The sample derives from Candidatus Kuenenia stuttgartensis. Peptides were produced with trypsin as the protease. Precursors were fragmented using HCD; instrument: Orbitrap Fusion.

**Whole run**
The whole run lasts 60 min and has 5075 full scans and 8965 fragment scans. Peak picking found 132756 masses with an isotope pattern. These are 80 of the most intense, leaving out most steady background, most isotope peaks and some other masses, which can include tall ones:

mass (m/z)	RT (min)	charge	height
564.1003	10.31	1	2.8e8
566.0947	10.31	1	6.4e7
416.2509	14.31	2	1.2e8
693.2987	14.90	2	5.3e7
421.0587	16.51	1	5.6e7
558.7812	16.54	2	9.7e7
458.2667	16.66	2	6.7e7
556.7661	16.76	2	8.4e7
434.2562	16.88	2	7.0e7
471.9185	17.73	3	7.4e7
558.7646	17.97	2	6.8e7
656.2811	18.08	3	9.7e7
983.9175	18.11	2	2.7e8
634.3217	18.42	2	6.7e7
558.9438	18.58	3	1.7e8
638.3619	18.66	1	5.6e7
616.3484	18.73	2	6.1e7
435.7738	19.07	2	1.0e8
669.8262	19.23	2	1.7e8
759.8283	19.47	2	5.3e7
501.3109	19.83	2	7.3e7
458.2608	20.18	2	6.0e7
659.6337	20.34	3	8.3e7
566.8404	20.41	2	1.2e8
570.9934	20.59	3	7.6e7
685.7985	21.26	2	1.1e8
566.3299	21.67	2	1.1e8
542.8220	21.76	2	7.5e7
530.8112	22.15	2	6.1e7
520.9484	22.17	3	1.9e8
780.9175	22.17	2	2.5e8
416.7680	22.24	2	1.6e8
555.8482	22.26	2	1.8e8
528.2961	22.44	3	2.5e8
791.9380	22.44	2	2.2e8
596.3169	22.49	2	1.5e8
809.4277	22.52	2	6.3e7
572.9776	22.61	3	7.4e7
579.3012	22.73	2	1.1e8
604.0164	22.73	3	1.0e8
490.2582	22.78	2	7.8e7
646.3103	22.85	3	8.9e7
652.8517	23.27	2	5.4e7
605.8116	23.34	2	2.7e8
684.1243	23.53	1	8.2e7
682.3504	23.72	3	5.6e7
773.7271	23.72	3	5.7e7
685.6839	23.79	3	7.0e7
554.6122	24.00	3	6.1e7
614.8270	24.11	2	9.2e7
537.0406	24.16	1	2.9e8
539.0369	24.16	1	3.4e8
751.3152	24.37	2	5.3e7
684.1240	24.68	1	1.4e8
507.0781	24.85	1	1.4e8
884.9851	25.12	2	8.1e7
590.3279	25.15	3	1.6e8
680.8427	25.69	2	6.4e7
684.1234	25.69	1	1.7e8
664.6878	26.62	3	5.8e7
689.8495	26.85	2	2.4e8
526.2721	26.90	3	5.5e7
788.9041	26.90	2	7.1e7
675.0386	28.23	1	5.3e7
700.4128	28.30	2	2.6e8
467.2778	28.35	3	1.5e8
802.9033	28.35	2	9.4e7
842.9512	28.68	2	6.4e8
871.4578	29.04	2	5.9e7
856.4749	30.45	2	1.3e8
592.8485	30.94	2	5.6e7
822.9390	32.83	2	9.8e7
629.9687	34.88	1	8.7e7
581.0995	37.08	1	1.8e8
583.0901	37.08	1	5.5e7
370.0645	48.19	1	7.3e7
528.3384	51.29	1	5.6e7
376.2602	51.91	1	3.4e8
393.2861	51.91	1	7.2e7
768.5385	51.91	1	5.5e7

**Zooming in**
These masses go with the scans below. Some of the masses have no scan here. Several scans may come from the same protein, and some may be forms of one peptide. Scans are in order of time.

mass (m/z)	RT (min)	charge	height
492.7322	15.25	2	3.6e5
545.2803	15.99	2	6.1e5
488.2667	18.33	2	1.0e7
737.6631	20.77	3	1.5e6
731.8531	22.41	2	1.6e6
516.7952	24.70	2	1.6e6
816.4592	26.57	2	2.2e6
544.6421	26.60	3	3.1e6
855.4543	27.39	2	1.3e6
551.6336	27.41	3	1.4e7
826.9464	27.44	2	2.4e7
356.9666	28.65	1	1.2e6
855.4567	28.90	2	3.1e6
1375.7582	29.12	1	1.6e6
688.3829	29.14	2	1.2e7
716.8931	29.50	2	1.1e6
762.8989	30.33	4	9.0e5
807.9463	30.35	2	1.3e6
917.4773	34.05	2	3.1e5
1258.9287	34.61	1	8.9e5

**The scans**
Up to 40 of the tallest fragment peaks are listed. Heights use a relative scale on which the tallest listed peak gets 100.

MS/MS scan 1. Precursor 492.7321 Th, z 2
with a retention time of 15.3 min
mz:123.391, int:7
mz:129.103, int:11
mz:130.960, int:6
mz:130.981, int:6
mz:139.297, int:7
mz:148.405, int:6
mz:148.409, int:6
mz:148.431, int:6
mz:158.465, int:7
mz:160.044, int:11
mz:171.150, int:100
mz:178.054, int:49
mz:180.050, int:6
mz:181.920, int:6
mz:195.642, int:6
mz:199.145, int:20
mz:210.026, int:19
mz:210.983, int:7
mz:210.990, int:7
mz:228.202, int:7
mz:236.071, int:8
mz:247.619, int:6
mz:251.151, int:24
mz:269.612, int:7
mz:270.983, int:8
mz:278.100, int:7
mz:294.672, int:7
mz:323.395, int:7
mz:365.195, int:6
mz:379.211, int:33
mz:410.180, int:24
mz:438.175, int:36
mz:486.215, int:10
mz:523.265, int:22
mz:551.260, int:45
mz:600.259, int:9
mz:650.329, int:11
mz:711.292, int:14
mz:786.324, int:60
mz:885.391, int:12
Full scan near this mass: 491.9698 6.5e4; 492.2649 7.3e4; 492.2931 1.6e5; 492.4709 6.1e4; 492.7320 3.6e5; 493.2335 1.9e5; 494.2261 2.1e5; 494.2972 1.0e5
What each peak is:
171.150,a2
199.145,b2
236.071,y2
365.195,internal NHI
438.175,internal GENH
486.215,y4
600.259,y5
711.292,y6-H2O
786.324,y7
885.391,y8
Proposed peptide: VVGENHIC(+57.02)G - 0.99

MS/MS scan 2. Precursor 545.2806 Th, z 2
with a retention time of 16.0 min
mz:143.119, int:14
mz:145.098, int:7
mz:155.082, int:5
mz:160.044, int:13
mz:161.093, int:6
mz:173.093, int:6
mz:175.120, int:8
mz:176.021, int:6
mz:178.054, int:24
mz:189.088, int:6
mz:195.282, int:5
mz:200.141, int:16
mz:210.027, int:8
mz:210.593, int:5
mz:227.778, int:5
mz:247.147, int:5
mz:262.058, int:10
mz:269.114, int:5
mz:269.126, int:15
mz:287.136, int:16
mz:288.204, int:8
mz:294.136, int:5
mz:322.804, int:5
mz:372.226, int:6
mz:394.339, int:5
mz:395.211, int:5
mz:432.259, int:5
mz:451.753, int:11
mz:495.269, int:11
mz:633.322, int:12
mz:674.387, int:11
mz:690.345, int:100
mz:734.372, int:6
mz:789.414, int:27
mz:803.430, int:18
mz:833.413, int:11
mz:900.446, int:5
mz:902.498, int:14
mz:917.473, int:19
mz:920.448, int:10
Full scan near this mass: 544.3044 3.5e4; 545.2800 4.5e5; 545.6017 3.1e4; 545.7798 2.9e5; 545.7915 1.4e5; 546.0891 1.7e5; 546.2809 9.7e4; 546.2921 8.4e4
What each peak is:
145.098,a2
155.082,b2-H2O
173.093,b2
175.120,y1
269.126,b3-H2O
287.136,b3
288.204,y2
633.322,y5
690.345,y6
803.430,y7
900.446,y8-NH3
917.473,y8
Proposed peptide: ATNIGSEEIR - 0.99

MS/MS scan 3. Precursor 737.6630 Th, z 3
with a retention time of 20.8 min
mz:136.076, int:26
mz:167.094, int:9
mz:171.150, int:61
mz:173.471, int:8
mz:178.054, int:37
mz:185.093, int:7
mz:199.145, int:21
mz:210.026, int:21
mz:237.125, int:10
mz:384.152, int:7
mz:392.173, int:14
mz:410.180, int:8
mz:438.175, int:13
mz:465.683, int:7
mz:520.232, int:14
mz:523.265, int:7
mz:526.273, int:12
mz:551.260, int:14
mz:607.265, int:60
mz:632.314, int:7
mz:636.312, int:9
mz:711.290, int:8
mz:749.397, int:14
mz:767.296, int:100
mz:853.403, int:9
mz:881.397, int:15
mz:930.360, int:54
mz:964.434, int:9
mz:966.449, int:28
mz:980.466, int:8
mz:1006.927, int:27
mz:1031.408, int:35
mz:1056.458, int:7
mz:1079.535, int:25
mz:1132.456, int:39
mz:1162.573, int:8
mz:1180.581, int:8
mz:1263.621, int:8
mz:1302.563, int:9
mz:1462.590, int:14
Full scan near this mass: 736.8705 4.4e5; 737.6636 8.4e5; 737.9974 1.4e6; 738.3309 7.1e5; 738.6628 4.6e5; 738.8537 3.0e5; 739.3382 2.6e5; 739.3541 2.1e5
What each peak is:
136.076,Imm-Y
171.150,a2
199.145,b2
384.152,y6^2
392.173,y3
438.175,internal GENH
465.683,y7^2
520.232,y4
607.265,y5
632.314,b12-H2O^2
636.312,b6
749.397,b7
767.296,y6
930.360,y7
966.449,b9
1006.927,y17^2
1031.408,y8
1056.458,y18^2
1079.535,b10
1132.456,y9
1162.573,b11-H2O
1180.581,b11
1263.621,b12-H2O
1302.563,y11
1462.590,y12
Proposed peptide: VVGENHIC(+57.02)GITTYC(+57.02)SQC(+57.02)GR - 0.99

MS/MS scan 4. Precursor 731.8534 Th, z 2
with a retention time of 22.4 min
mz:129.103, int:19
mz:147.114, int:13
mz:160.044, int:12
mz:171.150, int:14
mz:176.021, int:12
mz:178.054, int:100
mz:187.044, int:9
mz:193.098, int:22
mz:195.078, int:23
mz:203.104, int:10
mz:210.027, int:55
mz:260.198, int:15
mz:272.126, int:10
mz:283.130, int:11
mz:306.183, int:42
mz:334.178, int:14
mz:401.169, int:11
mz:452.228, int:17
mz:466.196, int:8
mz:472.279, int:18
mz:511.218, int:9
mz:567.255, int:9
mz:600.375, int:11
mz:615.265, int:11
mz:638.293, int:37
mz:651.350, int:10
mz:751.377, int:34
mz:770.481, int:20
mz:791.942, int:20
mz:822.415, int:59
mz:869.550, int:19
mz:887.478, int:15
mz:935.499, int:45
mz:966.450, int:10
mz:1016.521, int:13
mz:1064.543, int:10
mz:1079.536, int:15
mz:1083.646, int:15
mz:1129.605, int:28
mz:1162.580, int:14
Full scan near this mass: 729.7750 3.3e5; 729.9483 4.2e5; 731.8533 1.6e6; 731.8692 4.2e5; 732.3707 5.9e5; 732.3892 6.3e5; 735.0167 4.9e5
Against scan 3, the neutral mass is about 748.27 Da lighter. Recurring here: that scan's b9 and b10. Shifted by that mass: scan 3's y8 to 283.130 (y2 here).
What each peak is:
171.150,a2
283.130,y2
966.450,b9
1079.536,b10
1162.580,b11-H2O
Proposed peptide: VVGENHIC(+57.02)GITTY - 0.65; or none of these - 0.35

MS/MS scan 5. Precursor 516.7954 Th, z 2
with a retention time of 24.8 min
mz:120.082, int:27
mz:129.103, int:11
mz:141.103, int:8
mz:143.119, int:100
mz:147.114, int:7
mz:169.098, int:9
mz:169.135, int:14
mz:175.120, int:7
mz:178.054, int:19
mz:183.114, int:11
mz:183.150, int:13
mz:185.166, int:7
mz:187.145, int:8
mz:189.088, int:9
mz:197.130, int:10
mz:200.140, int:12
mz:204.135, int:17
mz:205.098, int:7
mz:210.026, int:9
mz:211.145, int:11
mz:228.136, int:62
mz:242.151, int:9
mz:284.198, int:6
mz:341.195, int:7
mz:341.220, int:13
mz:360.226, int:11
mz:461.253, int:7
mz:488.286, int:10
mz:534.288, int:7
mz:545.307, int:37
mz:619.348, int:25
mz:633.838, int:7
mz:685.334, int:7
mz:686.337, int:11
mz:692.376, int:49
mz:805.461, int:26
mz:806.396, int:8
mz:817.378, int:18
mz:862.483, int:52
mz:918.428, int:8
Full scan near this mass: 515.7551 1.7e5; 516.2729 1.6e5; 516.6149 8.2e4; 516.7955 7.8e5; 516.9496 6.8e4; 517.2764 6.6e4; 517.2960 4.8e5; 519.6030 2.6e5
What each peak is: none
Proposed peptide: unidentified

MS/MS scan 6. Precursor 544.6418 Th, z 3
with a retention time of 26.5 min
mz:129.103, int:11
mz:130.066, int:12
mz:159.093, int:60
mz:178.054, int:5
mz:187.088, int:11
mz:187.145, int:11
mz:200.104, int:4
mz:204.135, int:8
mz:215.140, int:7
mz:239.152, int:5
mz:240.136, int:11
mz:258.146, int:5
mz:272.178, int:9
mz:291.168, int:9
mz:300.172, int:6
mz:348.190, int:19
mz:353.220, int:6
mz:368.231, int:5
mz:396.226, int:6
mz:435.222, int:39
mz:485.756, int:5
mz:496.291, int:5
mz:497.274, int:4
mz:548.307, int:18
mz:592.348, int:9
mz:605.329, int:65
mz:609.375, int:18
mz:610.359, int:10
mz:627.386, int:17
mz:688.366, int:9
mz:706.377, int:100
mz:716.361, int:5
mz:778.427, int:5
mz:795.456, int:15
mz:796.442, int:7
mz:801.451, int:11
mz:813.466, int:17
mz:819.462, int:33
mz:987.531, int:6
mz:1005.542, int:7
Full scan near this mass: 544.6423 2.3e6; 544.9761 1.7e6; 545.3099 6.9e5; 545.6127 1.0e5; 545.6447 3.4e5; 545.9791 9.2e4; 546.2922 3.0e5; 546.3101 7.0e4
What each peak is:
129.103,y1-H2O
159.093,Imm-W
187.145,internal TI-CO
204.135,y2
215.140,internal TI
239.152,b2-H2O
240.136,b2-NH3
258.146,internal GVT
272.178,internal IW-CO
291.168,y3
300.172,internal IW
348.190,y4
396.226,b4-NH3
435.222,y5
496.291,b5-H2O
497.274,b5-NH3
548.307,y6
605.329,y7
609.375,b6-H2O
610.359,b6-NH3
627.386,b6
688.366,y8-H2O
706.377,y8
795.456,b7-H2O
796.442,b7-NH3
801.451,y9-H2O
813.466,b7
819.462,y9
987.531,y10-H2O
1005.542,y10
Proposed peptide: QKGVTIWLTGLSGSGK - 0.99

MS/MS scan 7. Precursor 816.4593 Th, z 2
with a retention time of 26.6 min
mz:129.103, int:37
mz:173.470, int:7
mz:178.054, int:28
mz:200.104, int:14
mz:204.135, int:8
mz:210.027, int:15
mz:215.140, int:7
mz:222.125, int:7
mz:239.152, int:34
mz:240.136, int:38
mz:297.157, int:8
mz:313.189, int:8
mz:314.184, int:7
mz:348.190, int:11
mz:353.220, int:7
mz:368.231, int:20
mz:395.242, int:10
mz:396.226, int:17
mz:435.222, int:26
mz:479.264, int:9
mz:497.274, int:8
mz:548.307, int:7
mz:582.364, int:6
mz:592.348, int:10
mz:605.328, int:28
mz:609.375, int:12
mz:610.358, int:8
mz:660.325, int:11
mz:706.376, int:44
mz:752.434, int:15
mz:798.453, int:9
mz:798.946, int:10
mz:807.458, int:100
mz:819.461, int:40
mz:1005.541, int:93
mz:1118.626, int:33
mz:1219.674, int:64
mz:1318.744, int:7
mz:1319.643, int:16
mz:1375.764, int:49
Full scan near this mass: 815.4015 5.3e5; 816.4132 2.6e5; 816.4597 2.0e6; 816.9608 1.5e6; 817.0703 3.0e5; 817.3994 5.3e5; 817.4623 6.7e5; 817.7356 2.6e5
Same neutral mass as scan 6, at another charge and at about the same time. The peaks in common include scan 6's y2, y4, y5, y6, y7, y8, y9 and y10.
What each peak is:
129.103,y1-H2O
204.135,y2
215.140,internal TI
239.152,b2-H2O
240.136,b2-NH3
297.157,b3-NH3
314.184,b3
348.190,y4
395.242,b4-H2O
396.226,b4-NH3
435.222,y5
497.274,b5-NH3
548.307,y6
605.328,y7
609.375,b6-H2O
610.358,b6-NH3
706.376,y8
752.434,y15^2
807.458,prec-H2O^2
819.461,y9
1005.541,y10
1118.626,y11
1219.674,y12
1318.744,y13
1375.764,y14
Proposed peptide: QKGVTIWLTGLSGSGK - 0.99

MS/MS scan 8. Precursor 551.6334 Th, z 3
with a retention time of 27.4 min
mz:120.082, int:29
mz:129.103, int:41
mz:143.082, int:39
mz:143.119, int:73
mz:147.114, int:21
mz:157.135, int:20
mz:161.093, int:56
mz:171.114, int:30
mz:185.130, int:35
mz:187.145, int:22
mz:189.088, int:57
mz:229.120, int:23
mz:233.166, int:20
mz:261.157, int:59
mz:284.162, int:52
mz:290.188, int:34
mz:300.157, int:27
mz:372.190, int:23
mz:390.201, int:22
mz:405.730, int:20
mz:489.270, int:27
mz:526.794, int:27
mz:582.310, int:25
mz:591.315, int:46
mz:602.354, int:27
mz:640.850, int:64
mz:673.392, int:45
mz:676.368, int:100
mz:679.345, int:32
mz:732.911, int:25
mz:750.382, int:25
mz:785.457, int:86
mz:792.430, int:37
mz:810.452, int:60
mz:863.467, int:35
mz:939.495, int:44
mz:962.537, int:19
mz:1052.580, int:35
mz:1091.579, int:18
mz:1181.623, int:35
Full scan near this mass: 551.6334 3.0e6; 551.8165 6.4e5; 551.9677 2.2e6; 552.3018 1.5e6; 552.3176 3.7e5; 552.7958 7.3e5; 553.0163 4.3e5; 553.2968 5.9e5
What each peak is:
129.103,y1-H2O
143.119,internal AV-CO
147.114,y1
157.135,internal IA-CO
161.093,a2
171.114,internal AV
185.130,internal IA
189.088,b2
229.120,internal VE
261.157,y2
284.162,b3-H2O
300.157,internal AVE
372.190,y3-H2O
390.201,y3
405.730,y7^2
489.270,y4
526.794,y9^2
582.310,y10-H2O^2
591.315,y10^2
602.354,y5
640.850,y11^2
673.392,y6
676.368,y12^2
732.911,y13^2
810.452,y7
939.495,y8
1052.580,y9
1181.623,y10
Proposed peptide: STIAVELEHALVENK - 0.99

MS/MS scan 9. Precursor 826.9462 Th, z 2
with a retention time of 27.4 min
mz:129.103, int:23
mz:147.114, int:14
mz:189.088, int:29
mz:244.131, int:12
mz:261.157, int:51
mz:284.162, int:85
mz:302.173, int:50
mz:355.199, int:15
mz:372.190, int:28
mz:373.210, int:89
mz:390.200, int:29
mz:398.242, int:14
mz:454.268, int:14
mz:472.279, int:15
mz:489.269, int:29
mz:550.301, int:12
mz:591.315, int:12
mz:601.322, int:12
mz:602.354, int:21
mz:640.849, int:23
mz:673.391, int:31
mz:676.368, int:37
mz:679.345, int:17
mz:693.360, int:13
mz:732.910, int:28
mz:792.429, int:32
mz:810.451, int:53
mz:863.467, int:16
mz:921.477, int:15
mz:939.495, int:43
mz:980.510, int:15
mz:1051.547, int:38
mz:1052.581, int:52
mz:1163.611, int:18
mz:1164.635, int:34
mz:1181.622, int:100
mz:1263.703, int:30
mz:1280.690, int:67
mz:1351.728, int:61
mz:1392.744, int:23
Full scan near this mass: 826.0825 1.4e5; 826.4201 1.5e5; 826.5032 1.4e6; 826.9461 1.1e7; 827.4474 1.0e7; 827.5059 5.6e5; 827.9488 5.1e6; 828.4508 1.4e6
Same neutral mass as scan 8, at another charge and at about the same time. Shared peaks include that scan's y7, y8, y9, y10, y10^2, y11^2, y12^2 and y13^2.
What each peak is:
129.103,y1-H2O
147.114,y1
189.088,b2
244.131,y2-NH3
261.157,y2
284.162,b3-H2O
302.173,b3
355.199,b4-H2O
372.190,y3-H2O
373.210,b4
390.200,y3
454.268,b5-H2O
472.279,b5
489.269,y4
591.315,y10^2
601.322,b6
602.354,y5
640.849,y11^2
673.391,y6
676.368,y12^2
732.910,y13^2
810.451,y7
921.477,y8-H2O
939.495,y8
980.510,b9
1051.547,b10
1052.581,y9
1163.611,y10-H2O
1164.635,b11
1181.622,y10
1263.703,b12
1280.690,y11
1351.728,y12
1392.744,b13
Proposed peptide: STIAVELEHALVENK - 0.99

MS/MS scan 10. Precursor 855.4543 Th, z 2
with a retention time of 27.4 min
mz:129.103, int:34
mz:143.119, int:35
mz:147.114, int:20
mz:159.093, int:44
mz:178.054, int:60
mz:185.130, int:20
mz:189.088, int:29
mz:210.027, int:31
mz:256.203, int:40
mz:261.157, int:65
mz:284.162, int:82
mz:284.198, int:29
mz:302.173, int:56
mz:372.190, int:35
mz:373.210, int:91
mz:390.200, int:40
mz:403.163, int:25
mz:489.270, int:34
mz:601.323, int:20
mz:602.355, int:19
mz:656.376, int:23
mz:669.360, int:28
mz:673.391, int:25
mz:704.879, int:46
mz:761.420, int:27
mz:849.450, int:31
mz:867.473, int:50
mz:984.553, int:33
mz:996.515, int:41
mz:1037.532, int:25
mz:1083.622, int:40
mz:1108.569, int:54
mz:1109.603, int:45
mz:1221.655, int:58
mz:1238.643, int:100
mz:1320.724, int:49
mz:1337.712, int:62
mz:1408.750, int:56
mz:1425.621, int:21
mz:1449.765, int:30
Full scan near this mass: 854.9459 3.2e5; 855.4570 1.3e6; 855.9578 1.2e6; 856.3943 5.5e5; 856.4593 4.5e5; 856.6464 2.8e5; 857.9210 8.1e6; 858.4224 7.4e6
Relative to scan 8, this peptide measures about 57.02 Da heavier. Shared peaks include scan 8's b2, y1, y2, y3, y4, y5 and y6. Moved by the same mass, divided by the ion's charge: that scan's y7 to 867.473, y8 to 996.515, y9 to 1109.603, y10 to 1238.643, y11^2 to 669.360.
What each peak is:
129.103,y1-H2O
147.114,y1
185.130,internal IA
189.088,b2
261.157,y2
284.162,b3-H2O
284.198,internal IAV
302.173,b3
372.190,y3-H2O
373.210,b4
390.200,y3
489.270,y4
601.323,b6
602.355,y5
669.360,y11^2
673.391,y6
704.879,y12^2
761.420,y13^2
867.473,y7
996.515,y8
1037.532,b9
1108.569,b10
1109.603,y9
1221.655,b11
1238.643,y10
1320.724,b12
1337.712,y11
1408.750,y12
1449.765,b13
Proposed peptide: STIAVELEH(+57.02)ALVENK - 0.90

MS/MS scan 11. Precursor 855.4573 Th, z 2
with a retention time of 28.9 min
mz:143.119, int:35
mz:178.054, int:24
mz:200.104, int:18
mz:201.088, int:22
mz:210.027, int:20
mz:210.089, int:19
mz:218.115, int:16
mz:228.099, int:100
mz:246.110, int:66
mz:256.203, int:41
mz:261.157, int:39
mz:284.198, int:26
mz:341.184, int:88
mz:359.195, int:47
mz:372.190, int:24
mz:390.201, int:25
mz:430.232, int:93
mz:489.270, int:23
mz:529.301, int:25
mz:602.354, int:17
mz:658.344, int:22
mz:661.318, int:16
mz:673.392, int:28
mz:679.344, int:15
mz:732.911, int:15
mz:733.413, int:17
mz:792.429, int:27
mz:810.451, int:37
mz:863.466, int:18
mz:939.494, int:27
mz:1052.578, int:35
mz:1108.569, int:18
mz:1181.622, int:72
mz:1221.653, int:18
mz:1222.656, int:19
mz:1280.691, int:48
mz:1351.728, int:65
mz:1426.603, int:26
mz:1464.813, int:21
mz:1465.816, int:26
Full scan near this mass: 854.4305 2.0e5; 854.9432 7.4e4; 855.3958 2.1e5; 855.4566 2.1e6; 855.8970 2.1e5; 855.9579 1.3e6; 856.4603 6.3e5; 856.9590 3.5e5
The same precursor as scan 10. A modification may sit on another residue here, which would move the fragments between the two sites. Recurring here: scan 10's b10, b11, y2, y3, y4, y5 and y6.
What each peak is:
218.115,a2
228.099,b2-H2O
246.110,b2
261.157,y2
284.198,internal IAV
341.184,b3-H2O
359.195,b3
372.190,y3-H2O
390.201,y3
430.232,b4
489.270,y4
529.301,b5
602.354,y5
658.344,b6
673.392,y6
732.911,y13^2
733.413,y13^2 M+1
810.451,y7
939.494,y8
1052.578,y9
1108.569,b10
1181.622,y10
1221.653,b11
1222.656,b11 M+1
1280.691,y11
1351.728,y12
1464.813,y13
1465.816,y13 M+1
Proposed peptide: (+57.02)-STIAVELEHALVENK - 0.70; or none of these - 0.30

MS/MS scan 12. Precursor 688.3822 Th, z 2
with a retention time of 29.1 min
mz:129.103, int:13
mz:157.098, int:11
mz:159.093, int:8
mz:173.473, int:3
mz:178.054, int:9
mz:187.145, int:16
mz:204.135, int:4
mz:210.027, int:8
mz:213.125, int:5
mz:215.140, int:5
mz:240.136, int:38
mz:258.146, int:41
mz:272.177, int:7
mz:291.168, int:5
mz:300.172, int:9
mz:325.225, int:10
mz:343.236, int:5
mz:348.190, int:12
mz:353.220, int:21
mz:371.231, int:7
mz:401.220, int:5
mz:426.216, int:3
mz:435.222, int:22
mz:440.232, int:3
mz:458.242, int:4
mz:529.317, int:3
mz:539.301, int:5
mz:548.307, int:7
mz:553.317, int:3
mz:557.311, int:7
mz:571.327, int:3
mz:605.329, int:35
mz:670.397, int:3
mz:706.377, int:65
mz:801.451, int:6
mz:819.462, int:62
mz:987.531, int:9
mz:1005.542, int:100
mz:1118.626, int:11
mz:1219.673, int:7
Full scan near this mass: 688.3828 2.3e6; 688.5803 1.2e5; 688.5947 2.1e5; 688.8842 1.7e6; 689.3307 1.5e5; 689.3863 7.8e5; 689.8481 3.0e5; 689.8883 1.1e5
Compared with scan 6, this peptide measures about 256.15 Da lighter. Recurring here: scan 6's y3, y4, y5, y6, y7, y8, y9 and y10. Shifted by that mass: that scan's b6 to 371.231 (b4 here), b7 to 557.311 (b5 here).
What each peak is:
129.103,a2
157.098,b2
159.093,Imm-W
187.145,internal TI-CO
204.135,y2
215.140,internal TI
240.136,b3-H2O
258.146,b3
272.177,internal IW-CO
291.168,y3
300.172,internal IW
343.236,a4
348.190,y4
353.220,b4-H2O
371.231,b4
401.220,internal TIW
435.222,y5
458.242,internal WLTG
529.317,a5
539.301,b5-H2O
548.307,y6
557.311,b5
605.329,y7
670.397,b6
706.377,y8
801.451,y9-H2O
819.462,y9
987.531,y10-H2O
1005.542,y10
1118.626,y11
1219.673,y12
Proposed peptide: GVTIWLTGLSGSGK - 0.99

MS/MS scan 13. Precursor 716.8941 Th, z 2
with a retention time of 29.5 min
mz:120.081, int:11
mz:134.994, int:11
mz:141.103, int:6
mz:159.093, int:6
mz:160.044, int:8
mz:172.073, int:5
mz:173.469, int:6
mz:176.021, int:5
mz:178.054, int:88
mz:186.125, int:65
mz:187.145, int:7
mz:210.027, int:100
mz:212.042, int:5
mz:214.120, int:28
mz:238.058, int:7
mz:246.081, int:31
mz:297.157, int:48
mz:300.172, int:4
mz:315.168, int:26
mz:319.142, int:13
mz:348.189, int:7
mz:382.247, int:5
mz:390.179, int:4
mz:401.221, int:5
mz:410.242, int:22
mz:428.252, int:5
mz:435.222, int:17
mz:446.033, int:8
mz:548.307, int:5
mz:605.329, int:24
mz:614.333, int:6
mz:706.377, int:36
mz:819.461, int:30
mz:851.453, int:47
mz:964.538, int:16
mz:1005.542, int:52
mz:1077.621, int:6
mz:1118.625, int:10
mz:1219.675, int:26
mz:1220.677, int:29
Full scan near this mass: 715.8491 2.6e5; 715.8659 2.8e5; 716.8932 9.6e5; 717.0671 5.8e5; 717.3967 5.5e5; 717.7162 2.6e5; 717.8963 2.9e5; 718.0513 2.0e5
Against scan 12, this peptide measures about 57.02 Da heavier. Shared peaks include scan 12's y5, y6, y7, y8, y9, y10, y11 and y12. Shifted by that mass: scan 12's b2 to 214.120, b3 to 315.168, b4 to 428.252, b5 to 614.333.
What each peak is:
159.093,Imm-W
186.125,a2
214.120,b2
297.157,b3-H2O
300.172,internal IW
315.168,b3
348.189,y4
401.221,internal TIW
410.242,b4-H2O
428.252,b4
435.222,y5
548.307,y6
605.329,y7
614.333,b5
706.377,y8
819.461,y9
1005.542,y10
1118.625,y11
1219.675,y12
1220.677,y12 M+1
Proposed peptide: (+57.02)-GVTIWLTGLSGSGK - 0.70; or none of these - 0.30

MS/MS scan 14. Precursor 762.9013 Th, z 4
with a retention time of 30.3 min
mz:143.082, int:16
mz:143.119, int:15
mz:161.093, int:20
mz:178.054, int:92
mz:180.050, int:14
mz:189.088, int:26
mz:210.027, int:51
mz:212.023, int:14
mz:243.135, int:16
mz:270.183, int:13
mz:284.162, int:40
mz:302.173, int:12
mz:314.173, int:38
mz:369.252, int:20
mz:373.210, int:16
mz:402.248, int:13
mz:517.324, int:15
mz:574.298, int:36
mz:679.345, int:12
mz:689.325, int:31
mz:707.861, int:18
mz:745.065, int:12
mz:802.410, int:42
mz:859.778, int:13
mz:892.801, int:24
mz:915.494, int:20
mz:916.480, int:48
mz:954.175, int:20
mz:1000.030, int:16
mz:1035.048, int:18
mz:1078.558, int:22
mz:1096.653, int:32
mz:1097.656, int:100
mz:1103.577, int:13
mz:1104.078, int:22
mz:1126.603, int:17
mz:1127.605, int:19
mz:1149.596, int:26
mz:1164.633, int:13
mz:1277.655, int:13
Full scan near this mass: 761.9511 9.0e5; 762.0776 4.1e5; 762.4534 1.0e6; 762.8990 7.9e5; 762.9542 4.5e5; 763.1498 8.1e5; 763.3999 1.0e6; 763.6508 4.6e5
Relative to scan 10, this peptide measures about 1338.68 Da heavier. The peaks in common include that scan's b2, b3 and b4.
What each peak is:
161.093,a2
189.088,b2
243.135,internal EL
284.162,b3-H2O
302.173,b3
373.210,b4
402.248,y3
574.298,y5
689.325,y6
707.861,y12^2
802.410,y7
859.778,y22^3
892.801,y23^3
915.494,y8
916.480,y24^3
954.175,y25^3
1035.048,y18^2
1078.558,y9
1103.577,y19^2
1104.078,y19^2 M+1
1149.596,y10
1164.633,b11
1277.655,y11
Proposed peptide: STIAVELEHALVENKHQAYILDGDNIR - 0.99

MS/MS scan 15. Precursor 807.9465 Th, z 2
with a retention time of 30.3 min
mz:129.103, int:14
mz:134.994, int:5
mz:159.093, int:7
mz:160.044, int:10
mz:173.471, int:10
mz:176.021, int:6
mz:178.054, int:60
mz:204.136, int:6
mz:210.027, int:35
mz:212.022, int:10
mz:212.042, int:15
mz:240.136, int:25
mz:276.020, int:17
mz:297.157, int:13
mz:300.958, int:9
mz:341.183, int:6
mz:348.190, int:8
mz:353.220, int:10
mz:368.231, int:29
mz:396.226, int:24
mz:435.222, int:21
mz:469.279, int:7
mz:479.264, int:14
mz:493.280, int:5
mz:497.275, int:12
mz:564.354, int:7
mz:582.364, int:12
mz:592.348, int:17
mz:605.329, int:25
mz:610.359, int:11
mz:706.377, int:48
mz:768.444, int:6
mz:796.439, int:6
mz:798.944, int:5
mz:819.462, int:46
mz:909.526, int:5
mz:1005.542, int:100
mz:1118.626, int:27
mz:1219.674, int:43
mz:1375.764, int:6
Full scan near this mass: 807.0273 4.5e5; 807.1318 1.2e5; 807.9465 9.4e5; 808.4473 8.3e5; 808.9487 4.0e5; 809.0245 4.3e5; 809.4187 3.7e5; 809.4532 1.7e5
Relative to scan 6, the neutral mass is about 17.03 Da lighter. Recurring here: scan 6's y2, y4, y5, y7, y8, y9 and y10. Moved by the same mass: scan 6's b6 to 610.359, b7 to 796.439.
What each peak is:
129.103,y1-H2O
159.093,Imm-W
204.136,y2
240.136,b2
297.157,b3
348.190,y4
368.231,a4
396.226,b4
435.222,y5
469.279,a5
479.264,b5-H2O
497.275,b5
582.364,a6
592.348,b6-H2O
605.329,y7
610.359,b6
706.377,y8
768.444,a7
796.439,b7
798.944,prec-H2O^2
819.462,y9
909.526,b8
1005.542,y10
1118.626,y11
1219.674,y12
1375.764,y14
Proposed peptide: (-17.03)-QKGVTIWLTGLSGSGK - 0.99

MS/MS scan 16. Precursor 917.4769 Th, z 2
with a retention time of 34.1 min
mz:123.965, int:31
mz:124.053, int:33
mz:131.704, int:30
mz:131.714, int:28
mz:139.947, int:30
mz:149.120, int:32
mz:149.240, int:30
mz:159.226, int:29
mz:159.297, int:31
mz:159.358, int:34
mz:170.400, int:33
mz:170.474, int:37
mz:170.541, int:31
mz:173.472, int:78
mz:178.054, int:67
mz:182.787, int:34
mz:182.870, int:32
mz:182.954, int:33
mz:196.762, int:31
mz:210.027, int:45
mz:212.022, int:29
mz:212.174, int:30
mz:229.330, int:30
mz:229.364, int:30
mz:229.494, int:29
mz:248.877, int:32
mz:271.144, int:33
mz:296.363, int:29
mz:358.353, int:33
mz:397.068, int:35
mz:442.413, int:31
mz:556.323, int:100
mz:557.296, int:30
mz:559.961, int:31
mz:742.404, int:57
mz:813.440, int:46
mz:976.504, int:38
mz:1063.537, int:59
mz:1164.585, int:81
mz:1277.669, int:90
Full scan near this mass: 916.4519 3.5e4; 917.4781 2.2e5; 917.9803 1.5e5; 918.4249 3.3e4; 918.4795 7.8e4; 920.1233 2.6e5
What each peak is:
556.323,y5
557.296,b5
742.404,y6
813.440,y7
976.504,y8
1063.537,y9
1164.585,y10
1277.669,y11
Proposed peptide: DTLNILTSYAWPGNIR - 0.90

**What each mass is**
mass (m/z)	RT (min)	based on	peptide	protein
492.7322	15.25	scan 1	VVGENHIC(+57.02)G	Exported protein (Q1Q090)
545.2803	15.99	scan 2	ATNIGSEEIR	mreB
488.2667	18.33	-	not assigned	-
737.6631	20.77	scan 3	VVGENHIC(+57.02)GITTYC(+57.02)SQC(+57.02)GR	Exported protein (Q1Q090)
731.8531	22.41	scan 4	VVGENHIC(+57.02)GITTY (uncertain)	Exported protein (Q1Q090), if the peptide is right
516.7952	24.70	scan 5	not assigned	-
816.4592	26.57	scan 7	QKGVTIWLTGLSGSGK	cysC
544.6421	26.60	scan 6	QKGVTIWLTGLSGSGK	cysC
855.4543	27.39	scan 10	STIAVELEH(+57.02)ALVENK	cysC
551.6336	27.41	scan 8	STIAVELEHALVENK	cysC
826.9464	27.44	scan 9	STIAVELEHALVENK	cysC
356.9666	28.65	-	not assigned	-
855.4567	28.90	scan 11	(+57.02)-STIAVELEHALVENK (uncertain)	cysC, if the peptide is right
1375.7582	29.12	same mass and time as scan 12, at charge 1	GVTIWLTGLSGSGK	cysC
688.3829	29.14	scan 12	GVTIWLTGLSGSGK	cysC
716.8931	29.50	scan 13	(+57.02)-GVTIWLTGLSGSGK (uncertain)	cysC, if the peptide is right
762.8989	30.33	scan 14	STIAVELEHALVENKHQAYILDGDNIR	cysC
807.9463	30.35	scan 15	(-17.03)-QKGVTIWLTGLSGSGK	cysC
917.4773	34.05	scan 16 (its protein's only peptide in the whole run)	DTLNILTSYAWPGNIR	Acetoacetate metabolism regulatory protein AtoC (A0A2C9CFW8) (rests on one peptide)
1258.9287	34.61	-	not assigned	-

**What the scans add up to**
- Scans 1 and 3: 2 peptides of Exported protein (KsCSTR_04920, Q1Q090, Kuenenia stuttgartiensis). These scans cover residues 141-159 of its 282 residues. Scan 4 may belong here too.
- Scans 6, 7, 8, 9, 10, 12, 14 and 15: 4 peptides of Adenylyl-sulfate kinase (cysC, Q1PYG3, Kuenenia stuttgartiensis). These scans cover residues 27-69 of its 203 residues. Scans 11 and 13 may belong here too.